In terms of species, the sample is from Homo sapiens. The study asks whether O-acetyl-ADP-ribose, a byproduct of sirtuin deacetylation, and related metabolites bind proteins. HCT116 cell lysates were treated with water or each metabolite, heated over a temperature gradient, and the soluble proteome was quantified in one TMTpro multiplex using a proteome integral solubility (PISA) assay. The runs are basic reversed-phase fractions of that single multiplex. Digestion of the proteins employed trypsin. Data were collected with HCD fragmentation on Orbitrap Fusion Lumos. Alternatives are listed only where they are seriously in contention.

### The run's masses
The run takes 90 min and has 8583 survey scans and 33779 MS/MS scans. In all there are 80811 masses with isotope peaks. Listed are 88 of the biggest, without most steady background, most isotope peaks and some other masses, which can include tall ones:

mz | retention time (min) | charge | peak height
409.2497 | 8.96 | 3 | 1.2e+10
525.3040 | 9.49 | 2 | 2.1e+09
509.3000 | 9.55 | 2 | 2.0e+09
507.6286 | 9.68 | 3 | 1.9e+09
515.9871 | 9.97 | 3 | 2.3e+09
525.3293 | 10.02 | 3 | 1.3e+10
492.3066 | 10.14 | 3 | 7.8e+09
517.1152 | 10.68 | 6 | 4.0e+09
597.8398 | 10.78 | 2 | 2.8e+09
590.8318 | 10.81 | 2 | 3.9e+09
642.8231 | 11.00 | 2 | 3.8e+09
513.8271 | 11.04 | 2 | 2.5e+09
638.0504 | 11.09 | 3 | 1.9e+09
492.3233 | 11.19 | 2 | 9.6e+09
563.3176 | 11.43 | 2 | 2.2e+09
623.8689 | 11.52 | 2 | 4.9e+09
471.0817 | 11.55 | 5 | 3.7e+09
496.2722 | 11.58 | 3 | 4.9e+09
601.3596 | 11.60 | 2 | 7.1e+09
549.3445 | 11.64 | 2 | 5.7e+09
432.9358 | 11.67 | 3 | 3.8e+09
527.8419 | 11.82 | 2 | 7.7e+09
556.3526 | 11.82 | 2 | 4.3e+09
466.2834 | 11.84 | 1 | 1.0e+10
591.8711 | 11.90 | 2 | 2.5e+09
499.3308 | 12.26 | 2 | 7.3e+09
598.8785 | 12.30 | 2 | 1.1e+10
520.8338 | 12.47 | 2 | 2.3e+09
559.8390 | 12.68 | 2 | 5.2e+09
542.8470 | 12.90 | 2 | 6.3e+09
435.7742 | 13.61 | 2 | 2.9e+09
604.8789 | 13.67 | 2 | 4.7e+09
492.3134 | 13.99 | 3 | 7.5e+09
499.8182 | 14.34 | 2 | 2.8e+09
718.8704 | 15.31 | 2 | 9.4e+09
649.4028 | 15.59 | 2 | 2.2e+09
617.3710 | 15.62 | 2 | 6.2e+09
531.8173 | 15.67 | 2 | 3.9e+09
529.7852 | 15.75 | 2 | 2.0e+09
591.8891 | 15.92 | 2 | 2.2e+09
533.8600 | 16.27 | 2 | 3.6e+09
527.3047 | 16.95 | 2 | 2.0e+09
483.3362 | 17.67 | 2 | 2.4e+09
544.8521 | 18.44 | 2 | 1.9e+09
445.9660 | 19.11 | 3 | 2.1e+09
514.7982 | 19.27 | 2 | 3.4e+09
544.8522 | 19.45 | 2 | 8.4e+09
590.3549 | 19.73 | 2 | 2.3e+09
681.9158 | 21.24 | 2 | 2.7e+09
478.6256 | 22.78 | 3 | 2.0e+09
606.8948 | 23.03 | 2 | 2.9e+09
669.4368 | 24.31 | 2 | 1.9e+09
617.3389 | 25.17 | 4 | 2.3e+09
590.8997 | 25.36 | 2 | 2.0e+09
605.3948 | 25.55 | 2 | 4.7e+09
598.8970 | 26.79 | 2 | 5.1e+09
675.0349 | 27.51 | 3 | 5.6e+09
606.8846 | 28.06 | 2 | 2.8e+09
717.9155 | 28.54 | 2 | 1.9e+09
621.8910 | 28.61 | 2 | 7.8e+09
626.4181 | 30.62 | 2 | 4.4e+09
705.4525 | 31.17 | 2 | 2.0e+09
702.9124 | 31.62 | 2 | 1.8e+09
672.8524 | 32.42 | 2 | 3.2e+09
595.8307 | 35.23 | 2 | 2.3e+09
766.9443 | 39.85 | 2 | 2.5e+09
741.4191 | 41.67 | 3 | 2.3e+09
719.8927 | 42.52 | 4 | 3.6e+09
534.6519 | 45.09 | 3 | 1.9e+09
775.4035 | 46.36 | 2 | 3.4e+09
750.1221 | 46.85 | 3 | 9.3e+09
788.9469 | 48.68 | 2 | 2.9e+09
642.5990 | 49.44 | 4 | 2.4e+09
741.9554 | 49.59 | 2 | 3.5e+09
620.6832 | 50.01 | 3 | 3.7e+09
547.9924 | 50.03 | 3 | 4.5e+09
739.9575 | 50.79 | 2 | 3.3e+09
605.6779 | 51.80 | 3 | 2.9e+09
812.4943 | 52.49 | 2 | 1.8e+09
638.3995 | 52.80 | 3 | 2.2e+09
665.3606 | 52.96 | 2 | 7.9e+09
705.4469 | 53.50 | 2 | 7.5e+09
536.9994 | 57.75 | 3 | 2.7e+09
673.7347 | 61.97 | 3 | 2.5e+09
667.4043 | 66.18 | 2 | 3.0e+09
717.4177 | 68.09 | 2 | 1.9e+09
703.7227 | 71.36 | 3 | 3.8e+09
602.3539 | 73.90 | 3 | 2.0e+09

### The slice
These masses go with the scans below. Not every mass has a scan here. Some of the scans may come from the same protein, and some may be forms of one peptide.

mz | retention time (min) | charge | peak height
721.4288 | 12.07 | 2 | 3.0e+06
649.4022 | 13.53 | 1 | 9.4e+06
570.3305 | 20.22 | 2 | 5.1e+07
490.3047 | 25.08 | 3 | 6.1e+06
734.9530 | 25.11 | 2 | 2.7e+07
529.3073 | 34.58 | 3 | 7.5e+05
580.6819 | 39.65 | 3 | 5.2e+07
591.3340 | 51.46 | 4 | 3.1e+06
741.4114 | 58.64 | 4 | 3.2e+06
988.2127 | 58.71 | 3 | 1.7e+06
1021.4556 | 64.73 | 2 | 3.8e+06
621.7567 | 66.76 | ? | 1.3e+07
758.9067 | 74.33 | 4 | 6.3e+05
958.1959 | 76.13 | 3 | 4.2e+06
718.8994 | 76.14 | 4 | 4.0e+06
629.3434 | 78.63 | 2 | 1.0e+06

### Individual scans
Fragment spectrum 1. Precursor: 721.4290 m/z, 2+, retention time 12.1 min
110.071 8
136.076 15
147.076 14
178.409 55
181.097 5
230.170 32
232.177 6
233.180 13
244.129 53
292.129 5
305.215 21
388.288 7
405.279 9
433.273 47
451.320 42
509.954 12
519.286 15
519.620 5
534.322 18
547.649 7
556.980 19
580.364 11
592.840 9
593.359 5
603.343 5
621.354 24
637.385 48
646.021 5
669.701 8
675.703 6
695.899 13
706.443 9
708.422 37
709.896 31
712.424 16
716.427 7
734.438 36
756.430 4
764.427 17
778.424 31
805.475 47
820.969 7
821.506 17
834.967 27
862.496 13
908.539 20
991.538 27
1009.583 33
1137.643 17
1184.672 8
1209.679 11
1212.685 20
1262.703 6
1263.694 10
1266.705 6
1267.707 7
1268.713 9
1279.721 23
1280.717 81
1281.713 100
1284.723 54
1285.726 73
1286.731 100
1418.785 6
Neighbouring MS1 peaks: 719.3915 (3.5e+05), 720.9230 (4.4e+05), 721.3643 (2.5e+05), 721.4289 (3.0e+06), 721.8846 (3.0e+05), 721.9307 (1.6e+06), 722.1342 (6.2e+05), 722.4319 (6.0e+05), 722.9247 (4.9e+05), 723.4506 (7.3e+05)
Ranked matches: {"(tmtpro)-QTSLAGEK(tmtpro)": "probable"}
Annotated peaks:
- 451.320: y1
- 580.364: y2
- 637.385: y3
- 708.422: y4
- 821.506: y5
- 908.539: y6
- 1009.583: y7
- 433.273: b1
- 534.322: b2
- 621.354: b3
- 734.438: b4
- 805.475: b5
- 862.496: b6
- 991.538: b7
- 603.343: b3-H2O
- 716.427: b4-H2O
- 405.279: a1
- 593.359: a3
- 706.443: a4
- 712.424: precursor-H2O++
- 305.215: cleaved tag

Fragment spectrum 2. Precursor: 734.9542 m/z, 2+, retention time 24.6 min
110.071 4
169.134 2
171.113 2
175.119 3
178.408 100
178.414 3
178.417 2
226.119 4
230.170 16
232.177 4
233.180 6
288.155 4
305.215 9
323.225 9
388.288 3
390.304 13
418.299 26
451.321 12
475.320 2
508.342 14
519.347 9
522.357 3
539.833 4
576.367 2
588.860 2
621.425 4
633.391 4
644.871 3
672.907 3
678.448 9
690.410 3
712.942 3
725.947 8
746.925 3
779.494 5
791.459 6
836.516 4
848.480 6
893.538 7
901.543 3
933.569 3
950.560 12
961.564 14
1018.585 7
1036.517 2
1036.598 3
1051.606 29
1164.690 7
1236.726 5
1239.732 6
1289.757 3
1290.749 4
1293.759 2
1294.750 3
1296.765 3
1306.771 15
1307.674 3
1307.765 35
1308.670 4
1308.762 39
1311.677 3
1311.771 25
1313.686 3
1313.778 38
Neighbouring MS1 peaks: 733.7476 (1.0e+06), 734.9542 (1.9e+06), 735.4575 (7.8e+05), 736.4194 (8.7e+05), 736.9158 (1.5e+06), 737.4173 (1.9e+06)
Ranked matches: {"(tmtpro)-ITGGGTGLGK(tmtpro)": "secure"}
Source protein: 2,4-dienoyl-CoA reductase [(3E)-enoyl-CoA-producing], mitochondrial (DECR1, Q16698)
Annotated peaks:
- 451.321: y1
- 508.342: y2
- 621.425: y3
- 678.448: y4
- 779.494: y5
- 836.516: y6
- 893.538: y7
- 950.560: y8
- 1051.606: y9
- 418.299: b1
- 519.347: b2
- 576.367: b3
- 633.391: b4
- 690.410: b5
- 791.459: b6
- 848.480: b7
- 961.564: b8
- 1018.585: b9
- 390.304: a1
- 933.569: a8
- 725.947: precursor-H2O++
- 305.215: cleaved tag

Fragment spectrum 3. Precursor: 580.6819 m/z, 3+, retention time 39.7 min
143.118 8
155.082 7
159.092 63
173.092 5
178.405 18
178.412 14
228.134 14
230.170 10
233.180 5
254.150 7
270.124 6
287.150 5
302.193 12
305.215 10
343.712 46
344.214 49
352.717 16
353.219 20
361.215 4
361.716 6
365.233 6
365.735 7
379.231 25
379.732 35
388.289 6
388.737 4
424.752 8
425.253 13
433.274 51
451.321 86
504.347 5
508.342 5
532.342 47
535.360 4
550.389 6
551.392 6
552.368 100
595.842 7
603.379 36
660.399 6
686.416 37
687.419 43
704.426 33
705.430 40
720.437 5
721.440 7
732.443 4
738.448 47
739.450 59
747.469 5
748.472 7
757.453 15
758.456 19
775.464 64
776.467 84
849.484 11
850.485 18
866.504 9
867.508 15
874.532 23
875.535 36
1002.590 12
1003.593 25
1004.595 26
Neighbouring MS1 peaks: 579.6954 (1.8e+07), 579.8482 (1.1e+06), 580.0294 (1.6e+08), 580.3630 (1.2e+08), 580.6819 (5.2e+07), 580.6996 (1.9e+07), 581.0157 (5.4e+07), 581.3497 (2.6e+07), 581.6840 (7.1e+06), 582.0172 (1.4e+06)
Ranked matches: {"(tmtpro)-QVATAVQWTK(tmtpro)": "secure"}
Source protein: Integrin alpha-5 (ITGA5, P08648)
Annotated peaks:
- 451.321: y1
- 552.368: y2
- 738.448: y3
- 866.504: y4
- 433.274: b1
- 532.342: b2
- 603.379: b3
- 704.426: b4
- 775.464: b5
- 874.532: b6
- 1002.590: b7
- 720.437: y3-H2O
- 361.215: y3-NH3++
- 849.484: y4-NH3
- 424.752: y4-H2O++
- 595.842: y8-H2O++
- 686.416: b4-H2O
- 757.453: b5-H2O
- 504.347: a2
- 747.469: a5
- 155.082: AT-H2O internal
- 173.092: AT internal
- 228.134: VQ internal
- 159.092: imm. W
- 305.215: cleaved tag

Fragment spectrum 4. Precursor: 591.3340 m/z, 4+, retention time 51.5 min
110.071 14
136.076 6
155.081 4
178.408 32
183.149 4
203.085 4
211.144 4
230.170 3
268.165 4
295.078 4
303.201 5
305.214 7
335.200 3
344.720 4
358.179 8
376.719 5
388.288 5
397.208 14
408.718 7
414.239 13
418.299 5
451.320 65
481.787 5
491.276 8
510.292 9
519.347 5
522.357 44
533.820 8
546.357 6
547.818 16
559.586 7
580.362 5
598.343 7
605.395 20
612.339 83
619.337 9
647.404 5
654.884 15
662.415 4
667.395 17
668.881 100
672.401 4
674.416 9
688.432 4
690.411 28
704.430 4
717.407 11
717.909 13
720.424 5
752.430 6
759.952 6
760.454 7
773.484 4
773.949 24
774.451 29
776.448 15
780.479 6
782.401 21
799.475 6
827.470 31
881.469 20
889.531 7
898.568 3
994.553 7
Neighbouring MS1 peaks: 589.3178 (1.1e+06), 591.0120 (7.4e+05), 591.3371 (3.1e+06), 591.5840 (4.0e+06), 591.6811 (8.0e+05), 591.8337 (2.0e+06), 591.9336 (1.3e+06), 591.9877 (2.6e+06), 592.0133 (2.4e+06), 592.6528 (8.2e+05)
Ranked matches: {"(tmtpro)-NATVHPGLELPLM(ox)M(ox)AK(tmtpro)": "secure"}
Source protein: Phosphoribosyl pyrophosphate synthase-associated protein 1 (PRPSAP1, Q14558)
Annotated peaks:
- 451.320: y1
- 522.357: y2
- 335.200: y3++
- 408.718: y4++
- 690.411: b4
- 827.470: b5
- 414.239: b5++
- 491.276: b7++
- 547.818: b8++
- 612.339: b9++
- 668.881: b10++
- 717.407: b11++
- 773.949: b12++
- 605.395: y3-CH4SO
- 303.201: y3-CH4SO++
- 752.430: y4-CH4SO
- 376.719: y4-CH4SO++
- 672.401: b4-H2O
- 662.415: a4
- 799.475: a5
- 155.081: PG internal
- 183.149: LP-CO internal
- 211.144: LP internal
- 268.165: PGL internal
- 295.078: M(ox)M(ox) internal
- 358.179: PLM(ox) internal
- 397.208: PGLE internal
- 510.292: PGLEL internal
- 110.071: imm. H
- 305.214: cleaved tag
- 717.909: b11++ 13C
- 774.451: b12++ 13C

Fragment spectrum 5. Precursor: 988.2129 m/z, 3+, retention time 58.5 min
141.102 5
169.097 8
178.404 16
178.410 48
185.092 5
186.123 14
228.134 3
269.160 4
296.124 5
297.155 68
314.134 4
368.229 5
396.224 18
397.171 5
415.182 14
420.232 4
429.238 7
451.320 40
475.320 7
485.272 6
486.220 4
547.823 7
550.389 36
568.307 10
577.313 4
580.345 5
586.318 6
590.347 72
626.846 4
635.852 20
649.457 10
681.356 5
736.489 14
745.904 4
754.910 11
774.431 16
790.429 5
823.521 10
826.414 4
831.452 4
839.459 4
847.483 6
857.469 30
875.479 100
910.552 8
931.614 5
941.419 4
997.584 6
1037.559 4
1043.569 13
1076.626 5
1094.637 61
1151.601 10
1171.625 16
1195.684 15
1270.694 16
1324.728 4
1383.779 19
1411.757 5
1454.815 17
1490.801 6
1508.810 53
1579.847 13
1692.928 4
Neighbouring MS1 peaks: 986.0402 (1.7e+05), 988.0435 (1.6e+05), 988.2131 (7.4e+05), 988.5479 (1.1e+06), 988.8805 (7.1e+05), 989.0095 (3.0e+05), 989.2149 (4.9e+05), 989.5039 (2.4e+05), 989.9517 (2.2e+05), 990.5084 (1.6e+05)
Ranked matches: {"(tmtpro)-GLDPSTPAQVIAPSETPSSSSVVK(tmtpro)": "secure"}
Source protein: Phosphatidate phosphatase LPIN1 (LPIN1, Q14693)
Annotated peaks:
- 451.320: y1
- 550.389: y2
- 649.457: y3
- 736.489: y4
- 823.521: y5
- 910.552: y6
- 997.584: y7
- 1094.637: y8
- 547.823: y8++
- 1195.684: y9
- 1324.728: y10
- 1411.757: y11
- 1508.810: y12
- 754.910: y12++
- 1579.847: y13
- 790.429: y13++
- 1692.928: y14
- 475.320: b2
- 590.347: b3
- 774.431: b5
- 875.479: b6
- 1043.569: b8
- 1171.625: b9
- 1270.694: b10
- 1383.779: b11
- 1454.815: b12
- 1076.626: y8-H2O
- 1490.801: y12-H2O
- 745.904: y12-H2O++
- 857.469: b6-H2O
- 847.483: a6
- 141.102: PA-CO internal
- 169.097: PA internal
- 185.092: PS internal
- 228.134: QV internal
- 296.124: PSE-H2O internal
- 297.155: PAQ internal
- 314.134: PSE internal
- 396.224: PAQV internal
- 415.182: PSET internal
- 580.345: PAQVIA internal

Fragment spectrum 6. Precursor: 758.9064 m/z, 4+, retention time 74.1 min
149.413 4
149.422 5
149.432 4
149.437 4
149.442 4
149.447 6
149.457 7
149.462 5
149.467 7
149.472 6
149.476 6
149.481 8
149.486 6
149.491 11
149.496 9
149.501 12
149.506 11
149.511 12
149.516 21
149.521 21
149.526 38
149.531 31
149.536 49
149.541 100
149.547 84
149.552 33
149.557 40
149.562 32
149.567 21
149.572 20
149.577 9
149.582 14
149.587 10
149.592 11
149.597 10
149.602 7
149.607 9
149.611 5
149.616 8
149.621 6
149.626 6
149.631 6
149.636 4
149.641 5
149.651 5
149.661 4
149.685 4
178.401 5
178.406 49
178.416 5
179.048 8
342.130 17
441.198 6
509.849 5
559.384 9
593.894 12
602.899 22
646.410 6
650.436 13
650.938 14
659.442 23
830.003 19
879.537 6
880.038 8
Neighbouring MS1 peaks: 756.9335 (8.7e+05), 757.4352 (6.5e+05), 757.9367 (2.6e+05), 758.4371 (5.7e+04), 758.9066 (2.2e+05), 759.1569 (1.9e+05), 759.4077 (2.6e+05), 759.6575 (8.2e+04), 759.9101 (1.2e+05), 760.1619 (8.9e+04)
Ranked matches: unknown

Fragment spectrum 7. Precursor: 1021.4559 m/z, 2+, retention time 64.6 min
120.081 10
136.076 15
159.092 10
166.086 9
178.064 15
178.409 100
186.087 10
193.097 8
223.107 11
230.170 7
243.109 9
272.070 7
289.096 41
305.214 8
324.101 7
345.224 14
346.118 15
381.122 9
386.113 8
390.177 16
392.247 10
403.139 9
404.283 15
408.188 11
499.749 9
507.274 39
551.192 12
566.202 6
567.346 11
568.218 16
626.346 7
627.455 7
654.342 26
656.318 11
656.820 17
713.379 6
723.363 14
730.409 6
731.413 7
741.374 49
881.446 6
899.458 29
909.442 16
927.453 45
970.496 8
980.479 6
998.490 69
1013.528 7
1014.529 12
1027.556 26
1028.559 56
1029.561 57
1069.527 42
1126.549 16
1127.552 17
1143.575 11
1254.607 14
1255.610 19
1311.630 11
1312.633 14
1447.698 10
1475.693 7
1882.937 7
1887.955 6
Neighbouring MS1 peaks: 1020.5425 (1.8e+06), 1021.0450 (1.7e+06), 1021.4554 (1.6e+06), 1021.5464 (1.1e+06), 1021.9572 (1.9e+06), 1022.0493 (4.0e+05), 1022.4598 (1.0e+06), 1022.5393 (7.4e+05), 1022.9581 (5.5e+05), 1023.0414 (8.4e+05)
Ranked matches: {"(tmtpro)-SDFSWAAGQGYC(cam)QGGF": "secure"}
Source protein: Integrin alpha-5 (ITGA5, P08648)
Annotated peaks:
- 166.086: y1
- 223.107: y2
- 408.188: y4
- 568.218: y5
- 392.247: b1
- 507.274: b2
- 654.342: b3
- 741.374: b4
- 927.453: b5
- 998.490: b6
- 1069.527: b7
- 1126.549: b8
- 1254.607: b9
- 1311.630: b10
- 390.177: y4-H2O
- 551.192: y5-NH3
- 723.363: b4-H2O
- 909.442: b5-H2O
- 980.479: b6-H2O
- 626.346: a3
- 713.379: a4
- 899.458: a5
- 970.496: a6
- 186.087: GQ internal
- 243.109: GQG internal
- 289.096: C(cam)Q internal
- 324.101: YC(cam) internal
- 346.118: C(cam)QG internal
- 381.122: GYC(cam) internal
- 403.139: C(cam)QGG internal
- 120.081: imm. F
- 136.076: imm. Y
- 159.092: imm. W
- 305.214: cleaved tag
- 1127.552: b8 13C
- 1255.610: b9 13C
- 1312.633: b10 13C

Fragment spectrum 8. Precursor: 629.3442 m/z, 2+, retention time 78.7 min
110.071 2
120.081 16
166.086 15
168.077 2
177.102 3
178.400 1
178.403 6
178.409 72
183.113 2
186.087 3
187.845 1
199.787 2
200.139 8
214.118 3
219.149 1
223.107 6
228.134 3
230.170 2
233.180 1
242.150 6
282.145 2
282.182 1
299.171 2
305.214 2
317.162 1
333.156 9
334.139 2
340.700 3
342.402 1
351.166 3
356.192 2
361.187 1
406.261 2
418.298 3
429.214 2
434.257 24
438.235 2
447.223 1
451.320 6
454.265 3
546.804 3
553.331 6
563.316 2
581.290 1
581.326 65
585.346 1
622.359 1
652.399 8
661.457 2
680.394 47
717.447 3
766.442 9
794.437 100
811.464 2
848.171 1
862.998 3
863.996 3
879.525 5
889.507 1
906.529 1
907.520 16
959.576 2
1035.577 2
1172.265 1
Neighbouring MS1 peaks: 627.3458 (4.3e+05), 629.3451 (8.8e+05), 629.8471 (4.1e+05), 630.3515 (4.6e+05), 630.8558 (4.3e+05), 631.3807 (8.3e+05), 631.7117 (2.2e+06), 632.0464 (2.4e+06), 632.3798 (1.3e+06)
Ranked matches: {"(tmtpro)-EFVNLQGF": "secure"}
Source protein: F-box/LRR-repeat protein 16 (FBXL16, Q8N461)
Annotated peaks:
- 166.086: y1
- 223.107: y2
- 351.166: y3
- 434.257: b1
- 581.326: b2
- 680.394: b3
- 794.437: b4
- 907.520: b5
- 1035.577: b6
- 333.156: y3-H2O
- 334.139: y3-NH3
- 447.223: y4-NH3
- 563.316: b2-H2O
- 889.507: b5-H2O
- 406.261: a1
- 553.331: a2
- 652.399: a3
- 766.442: a4
- 879.525: a5
- 186.087: QG internal
- 200.139: NL-CO internal
- 214.118: VN internal
- 228.134: NL internal
- 242.150: LQ internal
- 299.171: LQG internal
- 356.192: NLQ internal
- 361.187: FVN internal
- 120.081: imm. F
- 305.214: cleaved tag

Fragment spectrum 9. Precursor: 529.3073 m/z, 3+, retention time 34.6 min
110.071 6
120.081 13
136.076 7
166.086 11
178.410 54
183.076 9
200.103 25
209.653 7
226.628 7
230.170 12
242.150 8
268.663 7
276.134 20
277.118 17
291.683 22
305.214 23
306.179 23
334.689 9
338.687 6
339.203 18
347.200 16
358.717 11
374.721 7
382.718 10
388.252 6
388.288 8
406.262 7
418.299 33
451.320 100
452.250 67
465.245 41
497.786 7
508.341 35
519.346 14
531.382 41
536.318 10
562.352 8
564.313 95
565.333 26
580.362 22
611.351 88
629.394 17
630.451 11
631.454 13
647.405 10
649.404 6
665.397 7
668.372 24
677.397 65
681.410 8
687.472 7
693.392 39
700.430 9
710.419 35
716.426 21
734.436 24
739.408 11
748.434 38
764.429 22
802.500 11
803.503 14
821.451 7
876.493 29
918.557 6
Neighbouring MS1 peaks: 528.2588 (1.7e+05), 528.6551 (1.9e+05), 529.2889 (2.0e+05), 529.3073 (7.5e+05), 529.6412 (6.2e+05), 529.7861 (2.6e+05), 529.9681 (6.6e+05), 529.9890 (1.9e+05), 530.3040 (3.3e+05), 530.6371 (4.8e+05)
Ranked matches: {"(tmtpro)-C(cam)VLAQVC(cam)K(tmtpro)": "secure"}
Source protein: F-box/LRR-repeat protein 16 (FBXL16, Q8N461)
Annotated peaks:
- 451.320: y1
- 611.351: y2
- 306.179: y2++
- 710.419: y3
- 465.245: b1
- 564.313: b2
- 677.397: b3
- 748.434: b4
- 876.493: b5
- 693.392: y3-NH3
- 347.200: y3-NH3++
- 821.451: y4-NH3
- 536.318: a2
- 649.404: a3
- 200.103: AQ internal
- 305.214: cleaved tag
Looks chimeric with: (tmtpro)-TLQSLAC(cam)GK(tmtpro) (3+, m/z 529.31): y2 508.341, b2 519.346, b3 647.405, y3 668.372, b4 734.436, y4 739.408, b6 918.557

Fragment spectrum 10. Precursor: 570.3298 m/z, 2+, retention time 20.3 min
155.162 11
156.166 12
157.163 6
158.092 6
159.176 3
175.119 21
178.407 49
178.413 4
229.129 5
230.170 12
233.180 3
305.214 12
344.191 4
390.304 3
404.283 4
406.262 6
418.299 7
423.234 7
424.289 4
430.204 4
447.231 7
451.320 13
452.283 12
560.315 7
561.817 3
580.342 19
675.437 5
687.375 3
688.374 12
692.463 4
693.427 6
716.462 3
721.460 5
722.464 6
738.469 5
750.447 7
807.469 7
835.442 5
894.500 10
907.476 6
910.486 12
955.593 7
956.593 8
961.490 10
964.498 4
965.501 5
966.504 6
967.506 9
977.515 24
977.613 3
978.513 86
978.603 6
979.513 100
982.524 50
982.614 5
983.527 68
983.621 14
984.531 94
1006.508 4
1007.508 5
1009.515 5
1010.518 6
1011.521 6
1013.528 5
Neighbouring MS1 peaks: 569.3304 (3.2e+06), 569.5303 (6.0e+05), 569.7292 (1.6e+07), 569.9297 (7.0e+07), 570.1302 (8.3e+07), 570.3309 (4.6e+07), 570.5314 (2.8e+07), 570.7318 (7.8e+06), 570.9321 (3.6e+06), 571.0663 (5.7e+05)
Ranked matches: {"(tmtpro)-FQLGGSAR": "probable"}
Source protein: UPF0696 protein C11orf68 (C11orf68, Q9H3H3)
Annotated peaks:
- 175.119: y1
- 447.231: y5
- 560.315: y6
- 688.374: y7
- 452.283: b1
- 580.342: b2
- 693.427: b3
- 750.447: b4
- 807.469: b5
- 894.500: b6
- 158.092: y1-NH3
- 229.129: y2-NH3
- 430.204: y5-NH3
- 424.289: a1
- 561.817: precursor-NH3++
- 305.214: cleaved tag

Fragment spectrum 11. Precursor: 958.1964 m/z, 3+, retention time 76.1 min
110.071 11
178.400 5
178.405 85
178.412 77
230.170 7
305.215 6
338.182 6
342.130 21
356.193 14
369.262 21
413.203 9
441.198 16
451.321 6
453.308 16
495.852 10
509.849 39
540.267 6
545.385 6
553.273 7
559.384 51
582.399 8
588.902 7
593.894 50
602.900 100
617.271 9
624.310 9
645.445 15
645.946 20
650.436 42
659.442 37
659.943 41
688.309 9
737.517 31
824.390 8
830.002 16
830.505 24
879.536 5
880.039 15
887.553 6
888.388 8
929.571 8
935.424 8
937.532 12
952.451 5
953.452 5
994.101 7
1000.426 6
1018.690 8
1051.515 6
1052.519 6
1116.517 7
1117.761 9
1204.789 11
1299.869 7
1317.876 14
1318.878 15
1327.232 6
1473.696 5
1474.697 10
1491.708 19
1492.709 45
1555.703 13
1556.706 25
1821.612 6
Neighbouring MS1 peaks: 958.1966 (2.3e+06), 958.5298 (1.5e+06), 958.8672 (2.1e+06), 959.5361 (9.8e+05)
Ranked matches: {"(tmtpro)-K(tmtpro)PALVSIPEDVVQAEAGGM(ox)HTV": "secure"}
Source protein: Regulator of chromosome condensation (RCC1, P18754)
Annotated peaks:
- 356.193: y3
- 617.271: y6
- 688.309: y7
- 888.388: y9
- 1555.703: y15
- 737.517: b1
- 369.262: b1++
- 453.308: b3++
- 1018.690: b4
- 509.849: b4++
- 1117.761: b5
- 559.384: b5++
- 1204.789: b6
- 602.900: b6++
- 1317.876: b7
- 659.442: b7++
- 830.002: b10++
- 879.536: b11++
- 338.182: y3-H2O
- 553.273: y6-CH4SO
- 624.310: y7-CH4SO
- 824.390: y9-CH4SO
- 952.451: y10-CH4SO
- 1051.515: y11-CH4SO
- 1491.708: y15-CH4SO
- 593.894: b6-H2O++
- 1299.869: b7-H2O
- 650.436: b7-H2O++
- 342.130: PED internal
- 441.198: PEDV internal
- 540.267: PEDVV internal
- 110.071: imm. H
- 305.215: cleaved tag
- 659.943: b7++ 13C
- 830.505: b10++ 13C
- 953.452: y10-CH4SO 13C
- 1052.519: y11-CH4SO 13C
- 1318.878: b7 13C

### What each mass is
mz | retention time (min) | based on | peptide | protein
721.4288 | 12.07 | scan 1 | (tmtpro)-QTSLAGEK(tmtpro) | -
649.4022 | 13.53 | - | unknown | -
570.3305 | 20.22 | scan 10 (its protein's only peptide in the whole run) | (tmtpro)-FQLGGSAR | C11orf68 (rests on one peptide)
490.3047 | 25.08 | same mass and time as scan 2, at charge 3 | (tmtpro)-ITGGGTGLGK(tmtpro) | DECR1
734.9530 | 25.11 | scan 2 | (tmtpro)-ITGGGTGLGK(tmtpro) | DECR1
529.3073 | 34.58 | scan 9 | (tmtpro)-C(cam)VLAQVC(cam)K(tmtpro) | FBXL16
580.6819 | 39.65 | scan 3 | (tmtpro)-QVATAVQWTK(tmtpro) | ITGA5
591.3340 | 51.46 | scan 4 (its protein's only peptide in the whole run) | (tmtpro)-NATVHPGLELPLM(ox)M(ox)AK(tmtpro) | PRPSAP1 (rests on one peptide)
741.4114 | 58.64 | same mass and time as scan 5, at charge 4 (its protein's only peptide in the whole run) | (tmtpro)-GLDPSTPAQVIAPSETPSSSSVVK(tmtpro) | LPIN1 (rests on one peptide)
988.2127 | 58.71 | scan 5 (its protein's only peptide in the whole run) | (tmtpro)-GLDPSTPAQVIAPSETPSSSSVVK(tmtpro) | LPIN1 (rests on one peptide)
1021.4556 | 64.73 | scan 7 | (tmtpro)-SDFSWAAGQGYC(cam)QGGF | ITGA5
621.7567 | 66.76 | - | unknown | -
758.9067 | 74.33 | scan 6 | unknown | -
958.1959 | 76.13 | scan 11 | (tmtpro)-K(tmtpro)PALVSIPEDVVQAEAGGM(ox)HTV | RCC1
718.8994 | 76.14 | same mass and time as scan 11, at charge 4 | (tmtpro)-K(tmtpro)PALVSIPEDVVQAEAGGM(ox)HTV | RCC1
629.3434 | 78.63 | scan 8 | (tmtpro)-EFVNLQGF | FBXL16

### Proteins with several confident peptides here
- Scans 3 and 7: 2 peptides of Integrin alpha-5 (ITGA5, P08648). These scans cover residues 194-209 and 981-990 of its 1049 residues.
- Scans 8 and 9: 2 peptides of F-box/LRR-repeat protein 16 (FBXL16, Q8N461). These scans cover residues 115-122 and 156-163 of its 479 residues.